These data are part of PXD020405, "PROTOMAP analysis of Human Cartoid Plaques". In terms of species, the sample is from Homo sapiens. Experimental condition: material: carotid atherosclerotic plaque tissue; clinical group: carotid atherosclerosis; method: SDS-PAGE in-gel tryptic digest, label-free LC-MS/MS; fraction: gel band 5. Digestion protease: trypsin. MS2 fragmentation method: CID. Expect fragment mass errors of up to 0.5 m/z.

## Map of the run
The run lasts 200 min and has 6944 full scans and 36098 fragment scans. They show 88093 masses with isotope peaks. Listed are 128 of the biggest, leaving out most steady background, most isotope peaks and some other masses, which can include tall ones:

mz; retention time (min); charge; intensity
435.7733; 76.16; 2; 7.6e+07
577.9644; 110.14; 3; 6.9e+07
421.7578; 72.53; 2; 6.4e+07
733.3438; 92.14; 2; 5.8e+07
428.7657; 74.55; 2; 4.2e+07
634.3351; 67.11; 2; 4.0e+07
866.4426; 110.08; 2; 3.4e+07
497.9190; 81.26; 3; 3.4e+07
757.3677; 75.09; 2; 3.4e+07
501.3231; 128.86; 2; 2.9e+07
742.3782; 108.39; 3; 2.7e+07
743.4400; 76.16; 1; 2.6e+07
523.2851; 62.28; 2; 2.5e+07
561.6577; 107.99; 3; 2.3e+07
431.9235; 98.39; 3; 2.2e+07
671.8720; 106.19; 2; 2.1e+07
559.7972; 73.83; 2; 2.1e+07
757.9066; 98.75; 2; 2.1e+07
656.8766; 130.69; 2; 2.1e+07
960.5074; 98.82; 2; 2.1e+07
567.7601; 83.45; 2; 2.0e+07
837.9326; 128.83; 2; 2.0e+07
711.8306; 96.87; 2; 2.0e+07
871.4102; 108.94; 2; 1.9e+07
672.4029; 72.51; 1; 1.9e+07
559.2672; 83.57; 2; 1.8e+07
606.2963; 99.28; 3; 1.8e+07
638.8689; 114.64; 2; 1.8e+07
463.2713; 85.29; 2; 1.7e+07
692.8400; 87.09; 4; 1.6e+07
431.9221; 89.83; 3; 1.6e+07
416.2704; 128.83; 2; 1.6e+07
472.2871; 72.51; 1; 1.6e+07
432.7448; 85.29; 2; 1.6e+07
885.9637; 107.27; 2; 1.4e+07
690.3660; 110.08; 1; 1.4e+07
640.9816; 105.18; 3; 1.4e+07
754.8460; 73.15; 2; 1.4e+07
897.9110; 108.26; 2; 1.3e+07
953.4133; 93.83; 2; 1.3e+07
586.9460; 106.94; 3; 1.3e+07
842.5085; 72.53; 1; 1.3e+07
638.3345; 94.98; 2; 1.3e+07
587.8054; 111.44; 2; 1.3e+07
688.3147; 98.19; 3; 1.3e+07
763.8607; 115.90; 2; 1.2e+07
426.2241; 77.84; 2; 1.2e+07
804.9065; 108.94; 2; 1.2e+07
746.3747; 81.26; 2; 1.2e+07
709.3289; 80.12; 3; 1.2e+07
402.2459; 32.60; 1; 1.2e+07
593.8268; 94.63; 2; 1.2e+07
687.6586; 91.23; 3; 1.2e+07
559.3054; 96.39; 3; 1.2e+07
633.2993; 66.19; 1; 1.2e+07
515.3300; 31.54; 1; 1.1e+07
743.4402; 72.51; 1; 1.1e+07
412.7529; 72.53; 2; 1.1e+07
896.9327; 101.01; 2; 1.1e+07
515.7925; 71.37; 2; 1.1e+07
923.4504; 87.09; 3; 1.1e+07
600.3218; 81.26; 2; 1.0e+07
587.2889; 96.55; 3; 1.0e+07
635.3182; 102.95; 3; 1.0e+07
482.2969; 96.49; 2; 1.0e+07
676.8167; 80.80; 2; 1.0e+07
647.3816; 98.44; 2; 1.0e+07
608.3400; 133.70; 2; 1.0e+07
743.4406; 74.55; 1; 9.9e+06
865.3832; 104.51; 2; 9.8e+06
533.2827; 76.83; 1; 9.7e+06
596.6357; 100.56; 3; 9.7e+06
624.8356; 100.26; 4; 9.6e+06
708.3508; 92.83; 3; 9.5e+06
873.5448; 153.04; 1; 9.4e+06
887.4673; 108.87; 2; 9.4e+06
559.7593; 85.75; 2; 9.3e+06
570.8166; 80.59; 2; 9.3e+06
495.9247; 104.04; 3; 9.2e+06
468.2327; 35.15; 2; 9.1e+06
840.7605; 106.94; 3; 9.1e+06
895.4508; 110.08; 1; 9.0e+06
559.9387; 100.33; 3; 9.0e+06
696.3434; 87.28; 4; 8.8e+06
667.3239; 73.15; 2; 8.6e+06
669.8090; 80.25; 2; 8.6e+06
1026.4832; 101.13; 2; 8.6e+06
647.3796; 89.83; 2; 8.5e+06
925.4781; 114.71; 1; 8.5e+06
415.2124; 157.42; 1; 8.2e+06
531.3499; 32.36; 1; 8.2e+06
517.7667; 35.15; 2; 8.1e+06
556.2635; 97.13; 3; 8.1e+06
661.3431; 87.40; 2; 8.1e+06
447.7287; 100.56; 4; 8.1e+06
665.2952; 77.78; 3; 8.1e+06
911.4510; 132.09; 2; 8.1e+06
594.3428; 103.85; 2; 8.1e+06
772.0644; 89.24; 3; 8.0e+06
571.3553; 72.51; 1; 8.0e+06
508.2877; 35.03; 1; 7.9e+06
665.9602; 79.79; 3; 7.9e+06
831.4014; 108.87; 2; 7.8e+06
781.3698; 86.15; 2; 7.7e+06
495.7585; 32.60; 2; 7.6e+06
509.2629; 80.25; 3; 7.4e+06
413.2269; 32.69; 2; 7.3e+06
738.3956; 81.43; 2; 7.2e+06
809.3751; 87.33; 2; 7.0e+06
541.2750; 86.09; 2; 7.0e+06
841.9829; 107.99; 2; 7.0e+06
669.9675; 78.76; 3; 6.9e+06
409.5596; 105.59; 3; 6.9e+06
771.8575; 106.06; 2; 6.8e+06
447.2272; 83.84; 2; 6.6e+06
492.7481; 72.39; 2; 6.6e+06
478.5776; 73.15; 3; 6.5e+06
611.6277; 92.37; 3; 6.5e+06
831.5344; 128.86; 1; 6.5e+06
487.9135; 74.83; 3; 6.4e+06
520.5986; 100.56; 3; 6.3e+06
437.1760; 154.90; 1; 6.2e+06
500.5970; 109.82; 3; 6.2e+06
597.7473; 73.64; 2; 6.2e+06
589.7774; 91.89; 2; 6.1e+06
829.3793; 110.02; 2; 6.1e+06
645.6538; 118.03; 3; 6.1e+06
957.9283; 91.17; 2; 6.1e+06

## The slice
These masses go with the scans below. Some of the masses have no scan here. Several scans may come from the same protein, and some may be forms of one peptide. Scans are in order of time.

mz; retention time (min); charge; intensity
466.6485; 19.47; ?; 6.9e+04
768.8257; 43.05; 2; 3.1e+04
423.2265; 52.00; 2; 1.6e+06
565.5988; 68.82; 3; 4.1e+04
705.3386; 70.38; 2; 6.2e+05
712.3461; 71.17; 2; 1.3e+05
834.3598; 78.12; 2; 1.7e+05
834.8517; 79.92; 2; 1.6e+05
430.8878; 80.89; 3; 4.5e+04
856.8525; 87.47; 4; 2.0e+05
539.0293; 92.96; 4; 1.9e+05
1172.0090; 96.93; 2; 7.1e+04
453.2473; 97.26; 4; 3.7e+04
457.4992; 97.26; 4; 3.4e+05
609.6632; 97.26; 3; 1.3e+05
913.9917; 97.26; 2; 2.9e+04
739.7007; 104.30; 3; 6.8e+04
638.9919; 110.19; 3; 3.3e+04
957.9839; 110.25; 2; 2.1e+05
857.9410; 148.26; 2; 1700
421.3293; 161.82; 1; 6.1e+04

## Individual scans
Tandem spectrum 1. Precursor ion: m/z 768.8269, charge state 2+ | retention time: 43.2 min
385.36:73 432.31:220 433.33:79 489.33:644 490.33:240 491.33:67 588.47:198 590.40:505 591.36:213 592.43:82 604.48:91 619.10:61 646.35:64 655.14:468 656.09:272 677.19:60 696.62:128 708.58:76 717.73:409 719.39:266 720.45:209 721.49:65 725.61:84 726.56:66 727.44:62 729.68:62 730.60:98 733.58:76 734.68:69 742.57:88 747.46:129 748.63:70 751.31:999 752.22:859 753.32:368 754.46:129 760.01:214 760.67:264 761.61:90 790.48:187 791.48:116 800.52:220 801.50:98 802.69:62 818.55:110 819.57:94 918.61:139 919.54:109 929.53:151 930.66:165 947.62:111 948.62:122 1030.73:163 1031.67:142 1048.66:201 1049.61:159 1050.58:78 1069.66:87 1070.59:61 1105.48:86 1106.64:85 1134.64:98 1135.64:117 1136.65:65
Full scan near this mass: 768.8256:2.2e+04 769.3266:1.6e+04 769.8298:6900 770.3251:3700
Fragment ions: y3 +PC(+57.02)R = 432.31; y4 +G = 489.33; y5 +T = 590.40; y6 +E = 719.39; y7 +A = 790.48; y8 +Q = 918.61; y10 +SE = 1134.64; b4 = 490.33; b6 +EQ = 747.46; b7 +A = 818.55; b8 +E = 947.62; b9 +T = 1048.66; b10 +G = 1105.48; b3-H2O = 385.36; b7-H2O = 800.52; b8-H2O = 929.53; prec-H2O²⁺ = 760.01; y3 iso1 = 433.33; b4 iso1 = 491.33; b6 iso1 = 748.63; y7 iso1 = 791.48; b7-H2O iso1 = 801.50; b9 iso1 = 1049.61
Proposed peptide: E(+14.02)VC(+57.02)SEQAETGPC(+57.02)R
Match probability: 50%
Other candidates: EVC(+57.02)SE(+14.02)QAETGPC(+57.02)R - 35%

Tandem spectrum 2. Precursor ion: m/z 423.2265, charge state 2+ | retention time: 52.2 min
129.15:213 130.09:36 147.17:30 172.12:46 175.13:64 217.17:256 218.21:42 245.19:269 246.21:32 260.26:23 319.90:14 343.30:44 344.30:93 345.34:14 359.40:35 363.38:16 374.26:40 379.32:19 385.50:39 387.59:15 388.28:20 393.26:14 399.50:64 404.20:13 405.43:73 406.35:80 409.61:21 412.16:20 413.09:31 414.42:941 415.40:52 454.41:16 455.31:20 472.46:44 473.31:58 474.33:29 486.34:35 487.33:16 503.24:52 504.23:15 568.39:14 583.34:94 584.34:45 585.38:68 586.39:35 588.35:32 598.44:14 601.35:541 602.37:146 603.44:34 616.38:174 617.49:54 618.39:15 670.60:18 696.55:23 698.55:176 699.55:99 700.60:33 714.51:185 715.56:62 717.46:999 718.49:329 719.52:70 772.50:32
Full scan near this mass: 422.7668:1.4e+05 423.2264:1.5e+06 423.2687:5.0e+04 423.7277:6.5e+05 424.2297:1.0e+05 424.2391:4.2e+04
Fragment ions: y1 +K = 147.17; y2 +L = 260.26; y3 +N = 374.26; y4 +E = 503.24; y6 +DV = 717.46; b3 +QDV = 343.30; y1-H2O = 129.15; y4-NH3 = 486.34; y5-NH3 = 585.38; prec-H2O²⁺ = 414.42; y4 iso1 = 504.23; y6 iso1 = 718.49
Proposed peptide: QDVENLK
Match probability: 90%
Other candidates: MLPEDIK - 5%

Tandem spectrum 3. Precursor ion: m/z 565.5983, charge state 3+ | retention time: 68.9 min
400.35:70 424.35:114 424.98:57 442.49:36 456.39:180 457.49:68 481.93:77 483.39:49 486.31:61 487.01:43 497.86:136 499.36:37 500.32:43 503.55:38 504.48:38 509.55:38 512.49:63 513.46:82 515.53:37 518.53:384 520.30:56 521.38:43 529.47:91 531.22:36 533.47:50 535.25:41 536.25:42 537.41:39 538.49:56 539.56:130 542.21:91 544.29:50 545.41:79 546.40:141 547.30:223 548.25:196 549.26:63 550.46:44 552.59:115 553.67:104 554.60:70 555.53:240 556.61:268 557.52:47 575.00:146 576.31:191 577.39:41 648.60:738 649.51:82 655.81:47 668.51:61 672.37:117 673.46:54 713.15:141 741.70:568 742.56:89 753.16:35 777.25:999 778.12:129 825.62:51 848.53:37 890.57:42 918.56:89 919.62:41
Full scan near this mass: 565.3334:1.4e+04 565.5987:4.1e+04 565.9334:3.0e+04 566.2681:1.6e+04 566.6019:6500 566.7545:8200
Fragment ions: y5 = 576.31; y9²⁺ = 539.56; y10²⁺ +A = 575.00; y11²⁺ +F = 648.60; y12²⁺ +E = 713.15; y13²⁺ +G = 741.70; y14²⁺ +A = 777.25; y14³⁺ = 518.53; y15³⁺ +A = 542.21; b6 = 547.30; y5 iso1 = 577.39
Proposed peptide: AAAGEFADDPC(+71.04)SSVKR
Match probability: 70%
Other candidates: -

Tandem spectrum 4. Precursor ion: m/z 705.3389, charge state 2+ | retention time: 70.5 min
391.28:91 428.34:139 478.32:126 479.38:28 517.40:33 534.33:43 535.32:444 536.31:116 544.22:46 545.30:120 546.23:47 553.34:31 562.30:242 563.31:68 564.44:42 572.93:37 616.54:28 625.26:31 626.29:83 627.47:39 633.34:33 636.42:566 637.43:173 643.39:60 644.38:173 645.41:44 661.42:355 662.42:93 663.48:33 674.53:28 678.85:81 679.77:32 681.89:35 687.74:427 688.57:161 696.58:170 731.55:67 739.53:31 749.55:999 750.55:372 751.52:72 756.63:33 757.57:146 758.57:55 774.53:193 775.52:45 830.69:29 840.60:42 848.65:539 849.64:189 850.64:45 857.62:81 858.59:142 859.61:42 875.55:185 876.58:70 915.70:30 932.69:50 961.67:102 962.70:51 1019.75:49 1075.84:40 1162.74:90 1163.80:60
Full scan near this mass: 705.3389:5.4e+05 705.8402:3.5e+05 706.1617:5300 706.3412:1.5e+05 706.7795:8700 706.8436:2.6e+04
Fragment ions: y3 +SER = 391.28; y4 +S = 478.32; y5 +G = 535.32; y6 +T = 636.42; y7 +L = 749.55; y8 +V = 848.65; y9 +L = 961.67; y11 +SN = 1162.74; b5 = 562.30; b6 +V = 661.42; b7 +L = 774.53; b8 +T = 875.55; b9 +G = 932.69; b10 +S = 1019.75; y5-H2O = 517.40; y7-H2O = 731.55; b5-NH3 = 545.30; b6-H2O = 643.39; b6-NH3 = 644.38; b8-H2O = 857.62; b8-NH3 = 858.59; a5 = 534.33; prec-H2O²⁺ = 696.58; y4 iso1 = 479.38; y5 iso1 = 536.31; b5-NH3 iso1 = 546.23; b5 iso1 = 563.31; y6 iso1 = 637.43; b6-NH3 iso1 = 645.41; b6 iso1 = 662.42; y7 iso1 = 750.55; b7 iso1 = 775.52; y8 iso1 = 849.64; b8-NH3 iso1 = 859.61; b8 iso1 = 876.58; y9 iso1 = 962.70; y11 iso1 = 1163.80
Proposed peptide: C(+57.02)SSNLVLTGSSER
Match probability: 99%
Other candidates: -

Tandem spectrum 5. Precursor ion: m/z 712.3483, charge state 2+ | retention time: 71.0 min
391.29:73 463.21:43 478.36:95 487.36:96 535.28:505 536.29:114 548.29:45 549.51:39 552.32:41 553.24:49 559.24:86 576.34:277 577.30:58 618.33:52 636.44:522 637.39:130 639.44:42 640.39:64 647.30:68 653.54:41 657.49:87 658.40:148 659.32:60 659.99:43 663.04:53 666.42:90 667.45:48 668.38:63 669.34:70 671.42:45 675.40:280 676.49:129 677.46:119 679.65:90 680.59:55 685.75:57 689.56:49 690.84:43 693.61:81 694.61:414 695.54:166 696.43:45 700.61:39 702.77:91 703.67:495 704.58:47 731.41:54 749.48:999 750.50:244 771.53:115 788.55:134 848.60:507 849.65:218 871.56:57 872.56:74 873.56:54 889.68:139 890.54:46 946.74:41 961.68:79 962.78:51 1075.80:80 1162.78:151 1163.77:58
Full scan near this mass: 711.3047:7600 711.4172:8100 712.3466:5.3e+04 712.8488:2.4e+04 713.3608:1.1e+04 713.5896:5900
Compared with scan 4, the neutral mass is about 14.02 Da heavier. Recurring here: that scan's y3, y4, y5, y6, y7, y8, y9 and y11. Shifted by that mass: that scan's b5 to 576.34, b6 to 675.40, b7 to 788.55, b8 to 889.68, b9 to 946.74.
Fragment ions: y3 +SER = 391.29; y4 +S = 478.36; y5 +G = 535.28; y6 +T = 636.44; y7 +L = 749.48; y8 +V = 848.60; y9 +L = 961.68; y10 +N = 1075.80; y11 +S = 1162.78; b4 = 463.21; b5 +L = 576.34; b6 +V = 675.40; b7 +L = 788.55; b8 +T = 889.68; b9 +G = 946.74; y6-H2O = 618.33; y7-H2O = 731.41; b5-NH3 = 559.24; b6-H2O = 657.49; b6-NH3 = 658.40; b7-NH3 = 771.53; b8-H2O = 871.56; b8-NH3 = 872.56; a5 = 548.29; prec-H2O²⁺ = 703.67; y5 iso1 = 536.29; b5 iso1 = 577.30; y6 iso1 = 637.39; b6-NH3 iso1 = 659.32; b6 iso1 = 676.49; y7 iso1 = 750.50; y8 iso1 = 849.65; b8 iso1 = 890.54; y9 iso1 = 962.78; y11 iso1 = 1163.77
Proposed peptide: C(+71.04)SSNLVLTGSSER
Match probability: 70%
Other candidates: -

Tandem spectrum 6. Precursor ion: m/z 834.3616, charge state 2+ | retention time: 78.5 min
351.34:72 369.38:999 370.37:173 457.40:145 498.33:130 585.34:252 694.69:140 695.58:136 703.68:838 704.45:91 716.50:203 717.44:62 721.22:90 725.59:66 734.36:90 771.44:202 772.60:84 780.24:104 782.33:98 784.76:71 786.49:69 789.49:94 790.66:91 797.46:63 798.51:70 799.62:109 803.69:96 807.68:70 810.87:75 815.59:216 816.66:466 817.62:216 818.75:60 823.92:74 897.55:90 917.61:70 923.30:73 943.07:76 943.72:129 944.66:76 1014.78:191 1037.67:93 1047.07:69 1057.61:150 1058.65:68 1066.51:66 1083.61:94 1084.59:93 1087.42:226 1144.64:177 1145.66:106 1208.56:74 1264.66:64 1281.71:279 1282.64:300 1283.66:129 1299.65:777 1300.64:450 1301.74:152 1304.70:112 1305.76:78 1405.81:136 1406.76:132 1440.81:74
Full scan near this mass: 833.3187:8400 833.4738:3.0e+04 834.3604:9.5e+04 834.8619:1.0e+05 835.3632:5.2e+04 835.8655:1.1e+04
Fragment ions: y3 +PPR = 369.38; y4 +E = 498.33; y5 +S = 585.34; y6 +W = 771.44; y9 +NGD = 1057.61; y10 +S = 1144.64; y11 +C(+57.02) = 1304.70; y12 +T = 1405.81; y12²⁺ = 703.68; b6 = 725.59; b7 +G = 782.33; b8 +D = 897.55; b9 +W = 1083.61; b11 +SE = 1299.65; y3-H2O = 351.34; b9-NH3 = 1066.51; b11-NH3 = 1282.64; y3 iso1 = 370.37; y6 iso1 = 772.60; y9 iso1 = 1058.65; y10 iso1 = 1145.66; b11-NH3 iso1 = 1283.66; b11 iso1 = 1300.64; y11 iso1 = 1305.76; y12 iso1 = 1406.76
Proposed peptide: YVTC(+57.02)SNGDWSEPPR
Match probability: 99%
Other candidates: -

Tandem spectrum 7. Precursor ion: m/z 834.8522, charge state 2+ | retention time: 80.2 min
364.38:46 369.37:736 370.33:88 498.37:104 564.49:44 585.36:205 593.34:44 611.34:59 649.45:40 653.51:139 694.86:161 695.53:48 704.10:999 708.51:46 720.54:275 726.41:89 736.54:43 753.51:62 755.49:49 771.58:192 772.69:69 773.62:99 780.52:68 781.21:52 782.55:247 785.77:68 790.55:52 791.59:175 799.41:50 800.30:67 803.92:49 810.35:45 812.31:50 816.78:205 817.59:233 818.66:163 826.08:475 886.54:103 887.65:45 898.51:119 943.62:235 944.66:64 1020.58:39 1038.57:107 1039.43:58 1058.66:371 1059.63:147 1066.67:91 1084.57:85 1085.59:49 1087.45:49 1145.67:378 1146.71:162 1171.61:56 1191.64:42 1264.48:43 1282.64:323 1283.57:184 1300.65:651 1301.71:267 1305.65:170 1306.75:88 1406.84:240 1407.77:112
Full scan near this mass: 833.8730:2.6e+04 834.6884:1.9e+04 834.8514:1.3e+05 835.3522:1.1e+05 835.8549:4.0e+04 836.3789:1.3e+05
Relative to scan 6, the neutral mass is about 0.98 Da heavier. Shared peaks include scan 6's y3, y4, y5, y6 and y12²⁺.
Fragment ions: y3 +PPR = 369.37; y4 +E = 498.37; y5 +S = 585.36; y6 +W = 771.58; y7 +D = 886.54; y8 +G = 943.62; y9 +N(+0.98) = 1058.66; y10 +S = 1145.67; y11 +C(+57.02) = 1305.65; y11²⁺ = 653.51; y12 +T = 1406.84; y12²⁺ = 704.10; b3 +YVT = 364.38; b5 +C(+57.02)S = 611.34; b6 +N(+0.98) = 726.41; b8 +GD = 898.51; b9 +W = 1084.57; b10 +S = 1171.61; b11 +E = 1300.65; y10-H2O²⁺ = 564.49; b5-H2O = 593.34; b6-H2O = 708.51; b11-H2O = 1282.64; a7 = 755.49; prec-H2O²⁺ = 826.08; y3 iso1 = 370.33; y6 iso1 = 772.69; y7 iso1 = 887.65; y8 iso1 = 944.66; y9 iso1 = 1059.63; b9 iso1 = 1085.59; y10 iso1 = 1146.71; b11-H2O iso1 = 1283.57; b11 iso1 = 1301.71; y11 iso1 = 1306.75; y12 iso1 = 1407.77
Proposed peptide: YVTC(+57.02)SN(+0.98)GDWSEPPR
Match probability: 99%
Other candidates: -

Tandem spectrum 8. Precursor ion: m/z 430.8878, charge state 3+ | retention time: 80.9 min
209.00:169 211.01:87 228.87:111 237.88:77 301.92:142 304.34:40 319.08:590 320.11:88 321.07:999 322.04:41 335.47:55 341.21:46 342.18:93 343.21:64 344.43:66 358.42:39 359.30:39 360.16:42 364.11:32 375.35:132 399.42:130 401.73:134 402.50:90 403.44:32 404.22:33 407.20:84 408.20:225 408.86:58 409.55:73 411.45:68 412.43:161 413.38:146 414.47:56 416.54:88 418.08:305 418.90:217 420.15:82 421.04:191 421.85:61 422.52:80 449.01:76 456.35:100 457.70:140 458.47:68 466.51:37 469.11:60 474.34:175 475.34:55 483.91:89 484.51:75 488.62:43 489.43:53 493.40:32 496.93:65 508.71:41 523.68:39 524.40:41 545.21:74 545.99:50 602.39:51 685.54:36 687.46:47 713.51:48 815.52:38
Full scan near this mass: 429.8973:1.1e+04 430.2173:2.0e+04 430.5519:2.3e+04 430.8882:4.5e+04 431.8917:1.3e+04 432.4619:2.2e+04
Fragment ions: b4 = 474.34
Proposed peptide: EDTQTLQSLQK
Match probability: 55%
Other candidates: -

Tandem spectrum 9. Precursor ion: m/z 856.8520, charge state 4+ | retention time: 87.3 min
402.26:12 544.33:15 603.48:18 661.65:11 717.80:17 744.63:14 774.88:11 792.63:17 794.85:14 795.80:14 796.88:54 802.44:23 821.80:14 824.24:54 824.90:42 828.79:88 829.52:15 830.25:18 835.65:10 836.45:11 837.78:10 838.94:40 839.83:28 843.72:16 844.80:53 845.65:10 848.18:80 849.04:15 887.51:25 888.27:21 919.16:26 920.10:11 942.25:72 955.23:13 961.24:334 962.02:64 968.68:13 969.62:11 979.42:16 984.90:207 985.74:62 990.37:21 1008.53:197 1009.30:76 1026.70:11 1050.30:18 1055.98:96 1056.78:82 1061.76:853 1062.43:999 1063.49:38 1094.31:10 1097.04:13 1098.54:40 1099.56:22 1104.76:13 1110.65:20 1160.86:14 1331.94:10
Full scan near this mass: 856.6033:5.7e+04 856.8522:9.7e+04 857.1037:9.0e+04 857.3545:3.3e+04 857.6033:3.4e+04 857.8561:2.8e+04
Fragment ions: y15²⁺ = 919.16; y21³⁺ = 844.80; y23³⁺ +YE = 942.25; y24³⁺ +G = 961.24; y25³⁺ +A = 984.90; y26³⁺ +A = 1008.53; y27³⁺ +C(+57.02) = 1061.76; y27-H2O³⁺ = 1055.98
Proposed peptide: IQC(+57.02)AAGYEQSEHN(+0.98)VC(+57.02)QDIDEC(+57.02)TAGTHNC(+57.02)R
Match probability: 45%
Other candidates: IQC(+57.02)AAGYEQSEHNVC(+57.02)QDIDEC(+57.02)TAGTHNC(+57.02)R isolated at M+1 - 25%; IQC(+57.02)AAGYEQSEHNVC(+57.02)QDIDEC(+57.02)TAGTHN(+0.98)C(+57.02)R - 10%; IQC(+57.02)AAGYEQ(+0.98)SEHNVC(+57.02)QDIDEC(+57.02)TAGTHNC(+57.02)R - 10%

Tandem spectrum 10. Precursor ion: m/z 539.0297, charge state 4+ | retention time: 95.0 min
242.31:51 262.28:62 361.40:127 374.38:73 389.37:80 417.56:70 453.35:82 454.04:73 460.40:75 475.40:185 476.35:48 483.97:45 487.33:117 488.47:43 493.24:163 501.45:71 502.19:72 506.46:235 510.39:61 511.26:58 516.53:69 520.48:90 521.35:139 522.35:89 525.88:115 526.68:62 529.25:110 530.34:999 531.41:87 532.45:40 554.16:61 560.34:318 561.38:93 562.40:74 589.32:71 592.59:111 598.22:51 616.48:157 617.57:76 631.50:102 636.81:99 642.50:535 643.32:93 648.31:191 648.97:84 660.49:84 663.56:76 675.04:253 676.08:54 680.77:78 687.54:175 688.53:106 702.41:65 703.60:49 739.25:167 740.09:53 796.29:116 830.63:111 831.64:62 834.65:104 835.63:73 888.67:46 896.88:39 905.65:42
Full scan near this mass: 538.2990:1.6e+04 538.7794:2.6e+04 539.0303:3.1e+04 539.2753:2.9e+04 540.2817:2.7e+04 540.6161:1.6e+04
Fragment ions: y2 +SR = 262.28; y3 +V = 361.40; y4 +N = 475.40; y16³⁺ = 648.31; b11²⁺ = 675.04; b12²⁺ +Q = 739.25; b12³⁺ = 493.24; b13²⁺ +N = 796.29; b14³⁺ +S = 560.34; b14-H2O²⁺ = 830.63; y4 iso1 = 476.35
Proposed peptide: IPPYHYIHVLDQNSNVSR isolated at M+1
Match probability: 90%
Other candidates: -

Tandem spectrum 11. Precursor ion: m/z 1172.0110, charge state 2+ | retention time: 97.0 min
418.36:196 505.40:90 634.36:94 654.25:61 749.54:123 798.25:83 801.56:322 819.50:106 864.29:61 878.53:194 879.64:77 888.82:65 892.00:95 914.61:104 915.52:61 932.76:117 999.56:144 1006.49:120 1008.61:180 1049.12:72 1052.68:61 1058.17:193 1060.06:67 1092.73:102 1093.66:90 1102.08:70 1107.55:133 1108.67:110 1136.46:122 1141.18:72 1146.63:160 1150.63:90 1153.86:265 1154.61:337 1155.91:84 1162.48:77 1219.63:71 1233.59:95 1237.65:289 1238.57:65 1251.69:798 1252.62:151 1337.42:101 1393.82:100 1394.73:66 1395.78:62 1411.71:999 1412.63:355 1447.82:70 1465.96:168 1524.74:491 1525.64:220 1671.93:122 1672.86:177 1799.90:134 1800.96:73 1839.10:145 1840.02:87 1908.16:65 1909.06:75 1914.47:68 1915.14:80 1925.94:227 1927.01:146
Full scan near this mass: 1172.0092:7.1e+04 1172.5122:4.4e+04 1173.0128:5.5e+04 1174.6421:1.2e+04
Fragment ions: y3 +PC(+71.04)K = 418.36; y4 +S = 505.40; y5 +E = 634.36; y6 +D = 749.54; y7 +E = 878.53; y8 +Q = 1006.49; y9 +T = 1107.55; y11 +SG = 1251.69; y12 +C(+57.02) = 1411.71; y13 +L = 1524.74; y14 +F = 1671.93; y15 +Q = 1799.90; y17²⁺ +TD = 1008.61; y18²⁺ +V = 1058.17; b7 = 819.50; b8 +L = 932.76; b9 +C(+57.02) = 1092.73; b13 = 1465.96; b17 = 1925.94; y10-H2O = 1146.63; y11-H2O = 1233.59; y17-H2O²⁺ = 999.56; y18-H2O²⁺ = 1049.12; b7-H2O = 801.56; b8-H2O = 914.61; b11-NH3 = 1219.63; b13-H2O = 1447.82; y7 iso1 = 879.64; y9 iso1 = 1108.67; y11 iso1 = 1252.62; y12 iso1 = 1412.63; y13 iso1 = 1525.64; y15 iso1 = 1800.96; b17 iso1 = 1927.01
Proposed peptide: EVVTDQFLC(+57.02)SGTQEDESPC(+71.04)K
Match probability: 75%
Other candidates: -

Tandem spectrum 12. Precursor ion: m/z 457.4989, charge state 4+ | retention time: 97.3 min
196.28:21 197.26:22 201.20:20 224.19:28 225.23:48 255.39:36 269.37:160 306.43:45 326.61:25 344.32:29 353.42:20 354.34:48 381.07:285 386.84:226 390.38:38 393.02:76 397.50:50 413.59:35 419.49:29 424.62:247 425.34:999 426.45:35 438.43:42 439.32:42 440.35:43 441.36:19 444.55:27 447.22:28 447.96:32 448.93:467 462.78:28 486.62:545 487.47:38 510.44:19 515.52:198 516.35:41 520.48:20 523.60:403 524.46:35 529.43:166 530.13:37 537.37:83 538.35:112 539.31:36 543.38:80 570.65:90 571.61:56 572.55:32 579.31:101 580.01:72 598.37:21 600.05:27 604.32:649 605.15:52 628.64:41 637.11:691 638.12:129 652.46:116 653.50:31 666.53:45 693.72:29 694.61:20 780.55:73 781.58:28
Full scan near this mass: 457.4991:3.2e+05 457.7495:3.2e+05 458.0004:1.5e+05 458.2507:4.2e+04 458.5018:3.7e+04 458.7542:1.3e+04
Fragment ions: y4 = 537.37; y4²⁺ = 269.37; y8²⁺ = 515.52; y9²⁺ +Q = 579.31; y9³⁺ = 386.84; y10²⁺ +D = 637.11; y12³⁺ +AI = 486.62; y13³⁺ +E = 529.43; b2-H2O = 224.19; b5-NH3 = 538.35; b6-H2O = 652.46; y10³⁺ or b4-NH3 = 425.34; b5-NH3 iso1 = 539.31; b6-H2O iso1 = 653.50
Proposed peptide: QLEAIDQLHLEYAKR
Match probability: 99%
Other candidates: -

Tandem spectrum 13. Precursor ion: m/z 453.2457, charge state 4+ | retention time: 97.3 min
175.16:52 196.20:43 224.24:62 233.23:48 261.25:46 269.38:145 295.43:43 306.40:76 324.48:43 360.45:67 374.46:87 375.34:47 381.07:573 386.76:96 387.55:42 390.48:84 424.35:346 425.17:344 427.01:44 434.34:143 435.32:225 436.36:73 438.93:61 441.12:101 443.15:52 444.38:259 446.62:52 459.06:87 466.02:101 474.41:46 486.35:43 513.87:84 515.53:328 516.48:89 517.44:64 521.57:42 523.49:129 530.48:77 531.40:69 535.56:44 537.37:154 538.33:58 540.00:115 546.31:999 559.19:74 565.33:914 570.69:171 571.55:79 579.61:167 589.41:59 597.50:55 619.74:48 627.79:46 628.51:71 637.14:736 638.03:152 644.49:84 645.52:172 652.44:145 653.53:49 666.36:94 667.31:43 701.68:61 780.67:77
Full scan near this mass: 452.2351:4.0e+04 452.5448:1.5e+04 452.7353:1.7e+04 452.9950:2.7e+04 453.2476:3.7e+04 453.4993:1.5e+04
Against scan 12, the neutral mass is about 17.01 Da lighter. Recurring here: that scan's y4, y4²⁺, y8²⁺, y9²⁺, y9³⁺ and y10²⁺.
Fragment ions: y1 +R = 175.16; y3 +AK = 374.46; y4 +Y = 537.37; y4²⁺ = 269.38; y5 +E = 666.36; y6²⁺ +L = 390.48; y7²⁺ +H = 459.06; y8²⁺ +L = 515.53; y9²⁺ +Q = 579.61; y9³⁺ = 386.76; y10²⁺ +D = 637.14; b14³⁺ = 546.31; y5 iso1 = 667.31
Proposed peptide: (-17.03)-QLEAIDQLHLEYAKR
Match probability: 90%
Other candidates: -

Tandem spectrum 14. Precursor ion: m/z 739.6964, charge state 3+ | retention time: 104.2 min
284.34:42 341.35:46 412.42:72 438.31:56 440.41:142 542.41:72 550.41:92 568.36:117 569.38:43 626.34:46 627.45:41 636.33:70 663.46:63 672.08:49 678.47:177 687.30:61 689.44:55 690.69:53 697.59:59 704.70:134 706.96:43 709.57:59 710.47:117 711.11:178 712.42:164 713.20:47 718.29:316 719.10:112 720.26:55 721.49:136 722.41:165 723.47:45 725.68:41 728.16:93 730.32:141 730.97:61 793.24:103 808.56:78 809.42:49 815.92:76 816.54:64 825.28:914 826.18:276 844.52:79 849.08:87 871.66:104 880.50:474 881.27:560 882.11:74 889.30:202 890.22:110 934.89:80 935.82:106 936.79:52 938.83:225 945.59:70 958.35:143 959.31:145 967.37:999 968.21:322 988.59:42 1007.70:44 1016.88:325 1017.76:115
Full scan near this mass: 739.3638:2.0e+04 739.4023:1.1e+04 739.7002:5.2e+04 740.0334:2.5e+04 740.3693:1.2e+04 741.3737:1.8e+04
Fragment ions: y4 = 438.31; y7 +FC(+57.02)V = 844.52; y8 +T = 945.59; y14²⁺ = 825.28; y15²⁺ +Q = 889.30; y16²⁺ +V = 938.83; y17²⁺ +G = 967.37; y18²⁺ +V = 1016.88; b3 +SPV = 284.34; b4 +G = 341.35; b5 +V = 440.41; b13²⁺ = 687.30; y15-H2O²⁺ = 880.50; b10-H2O = 988.59; b6 or b11²⁺ = 568.36; b13-H2O²⁺ or y18³⁺ = 678.47
Proposed peptide: SPVGVQPILN(+0.98)EHTFC(+57.02)VGM(+15.99)SK
Match probability: 85%
Other candidates: -

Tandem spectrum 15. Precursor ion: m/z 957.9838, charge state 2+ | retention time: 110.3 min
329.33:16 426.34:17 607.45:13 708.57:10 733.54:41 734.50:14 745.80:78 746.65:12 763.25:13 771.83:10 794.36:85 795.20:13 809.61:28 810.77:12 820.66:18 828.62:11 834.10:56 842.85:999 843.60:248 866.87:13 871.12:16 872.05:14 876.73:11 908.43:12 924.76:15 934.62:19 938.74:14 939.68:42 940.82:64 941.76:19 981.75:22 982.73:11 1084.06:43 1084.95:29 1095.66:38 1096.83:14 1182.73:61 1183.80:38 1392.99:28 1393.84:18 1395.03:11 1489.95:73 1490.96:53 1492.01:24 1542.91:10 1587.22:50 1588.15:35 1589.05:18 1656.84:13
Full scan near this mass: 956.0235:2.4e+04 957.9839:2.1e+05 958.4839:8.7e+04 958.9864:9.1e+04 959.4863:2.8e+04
Fragment ions: y6 = 708.57; y7 +T = 809.61; y9 +GD = 981.75; y10 +N = 1095.66; y11 +S = 1182.73; y13 +PI = 1392.99; y14 +P = 1489.95; y14²⁺ = 745.80; y15²⁺ +P = 794.36; y16²⁺ +P = 842.85; b3 +C(+71.04)GP = 329.33; b7 = 733.54; b9 +SN = 934.62; b7 iso1 = 734.50; y7 iso1 = 810.77; y9 iso1 = 982.73; y10 iso1 = 1096.83; y11 iso1 = 1183.80; y13 iso1 = 1393.84; y14 iso1 = 1490.96
Proposed peptide: C(+71.04)GPPPPISNGDTTSFLLK
Match probability: 90%
Other candidates: -

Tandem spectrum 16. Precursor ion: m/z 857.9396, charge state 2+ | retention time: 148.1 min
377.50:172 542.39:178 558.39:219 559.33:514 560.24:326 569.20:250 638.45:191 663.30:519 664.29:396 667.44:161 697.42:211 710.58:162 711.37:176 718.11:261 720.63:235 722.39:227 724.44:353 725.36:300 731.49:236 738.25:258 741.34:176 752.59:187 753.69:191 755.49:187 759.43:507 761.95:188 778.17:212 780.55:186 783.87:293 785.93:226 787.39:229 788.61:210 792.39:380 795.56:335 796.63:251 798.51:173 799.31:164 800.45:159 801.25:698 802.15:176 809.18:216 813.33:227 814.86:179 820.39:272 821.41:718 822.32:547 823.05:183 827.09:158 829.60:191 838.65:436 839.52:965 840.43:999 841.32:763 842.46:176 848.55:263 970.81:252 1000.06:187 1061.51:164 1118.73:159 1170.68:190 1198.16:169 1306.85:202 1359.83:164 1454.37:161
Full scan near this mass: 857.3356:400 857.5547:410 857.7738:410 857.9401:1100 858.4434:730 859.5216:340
Fragment ions: none made
Proposed peptide: none found

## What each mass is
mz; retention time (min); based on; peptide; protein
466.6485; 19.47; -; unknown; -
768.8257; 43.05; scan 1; E(+14.02)VC(+57.02)SEQAETGPC(+57.02)R (site uncertain); APP
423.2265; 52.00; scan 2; QDVENLK; CASP10 (or a close relative)
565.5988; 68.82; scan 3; AAAGEFADDPC(+71.04)SSVKR (uncertain); CTNNA1, if the peptide is right
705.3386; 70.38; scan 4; C(+57.02)SSNLVLTGSSER; C2
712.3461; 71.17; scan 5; C(+71.04)SSNLVLTGSSER (uncertain); C2, if the peptide is right
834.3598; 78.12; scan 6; YVTC(+57.02)SNGDWSEPPR; CFHR4
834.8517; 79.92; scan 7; YVTC(+57.02)SN(+0.98)GDWSEPPR; CFHR4
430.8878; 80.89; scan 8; EDTQTLQSLQK (uncertain); NES, if the peptide is right
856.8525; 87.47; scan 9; IQC(+57.02)AAGYEQSEHN(+0.98)VC(+57.02)QDIDEC(+57.02)TAGTHNC(+57.02)R (modification uncertain); EFEMP1
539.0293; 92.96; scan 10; IPPYHYIHVLDQNSNVSR isolated at M+1; MVP
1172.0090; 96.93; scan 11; EVVTDQFLC(+57.02)SGTQEDESPC(+71.04)K (uncertain); C2, if the peptide is right
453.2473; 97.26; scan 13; (-17.03)-QLEAIDQLHLEYAKR; ACTN4
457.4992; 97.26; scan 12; QLEAIDQLHLEYAKR; ACTN4
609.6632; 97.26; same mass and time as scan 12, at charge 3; QLEAIDQLHLEYAKR; ACTN4
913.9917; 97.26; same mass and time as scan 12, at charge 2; QLEAIDQLHLEYAKR; ACTN4
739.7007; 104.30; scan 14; SPVGVQPILN(+0.98)EHTFC(+57.02)VGM(+15.99)SK; HPR
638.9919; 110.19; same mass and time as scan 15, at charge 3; C(+71.04)GPPPPISNGDTTSFLLK; CFHR4 (or a close relative)
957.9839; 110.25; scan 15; C(+71.04)GPPPPISNGDTTSFLLK; CFHR4 (or a close relative)
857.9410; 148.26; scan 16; unknown; -
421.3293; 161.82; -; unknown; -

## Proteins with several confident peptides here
- Scans 6, 7 and 15: 2 peptides of Complement factor H-related protein 4 (CFHR4, Q92496). These scans cover residues 251-264 and 458-475 of its 578 residues. 1 of the peptides could also come from a close relative.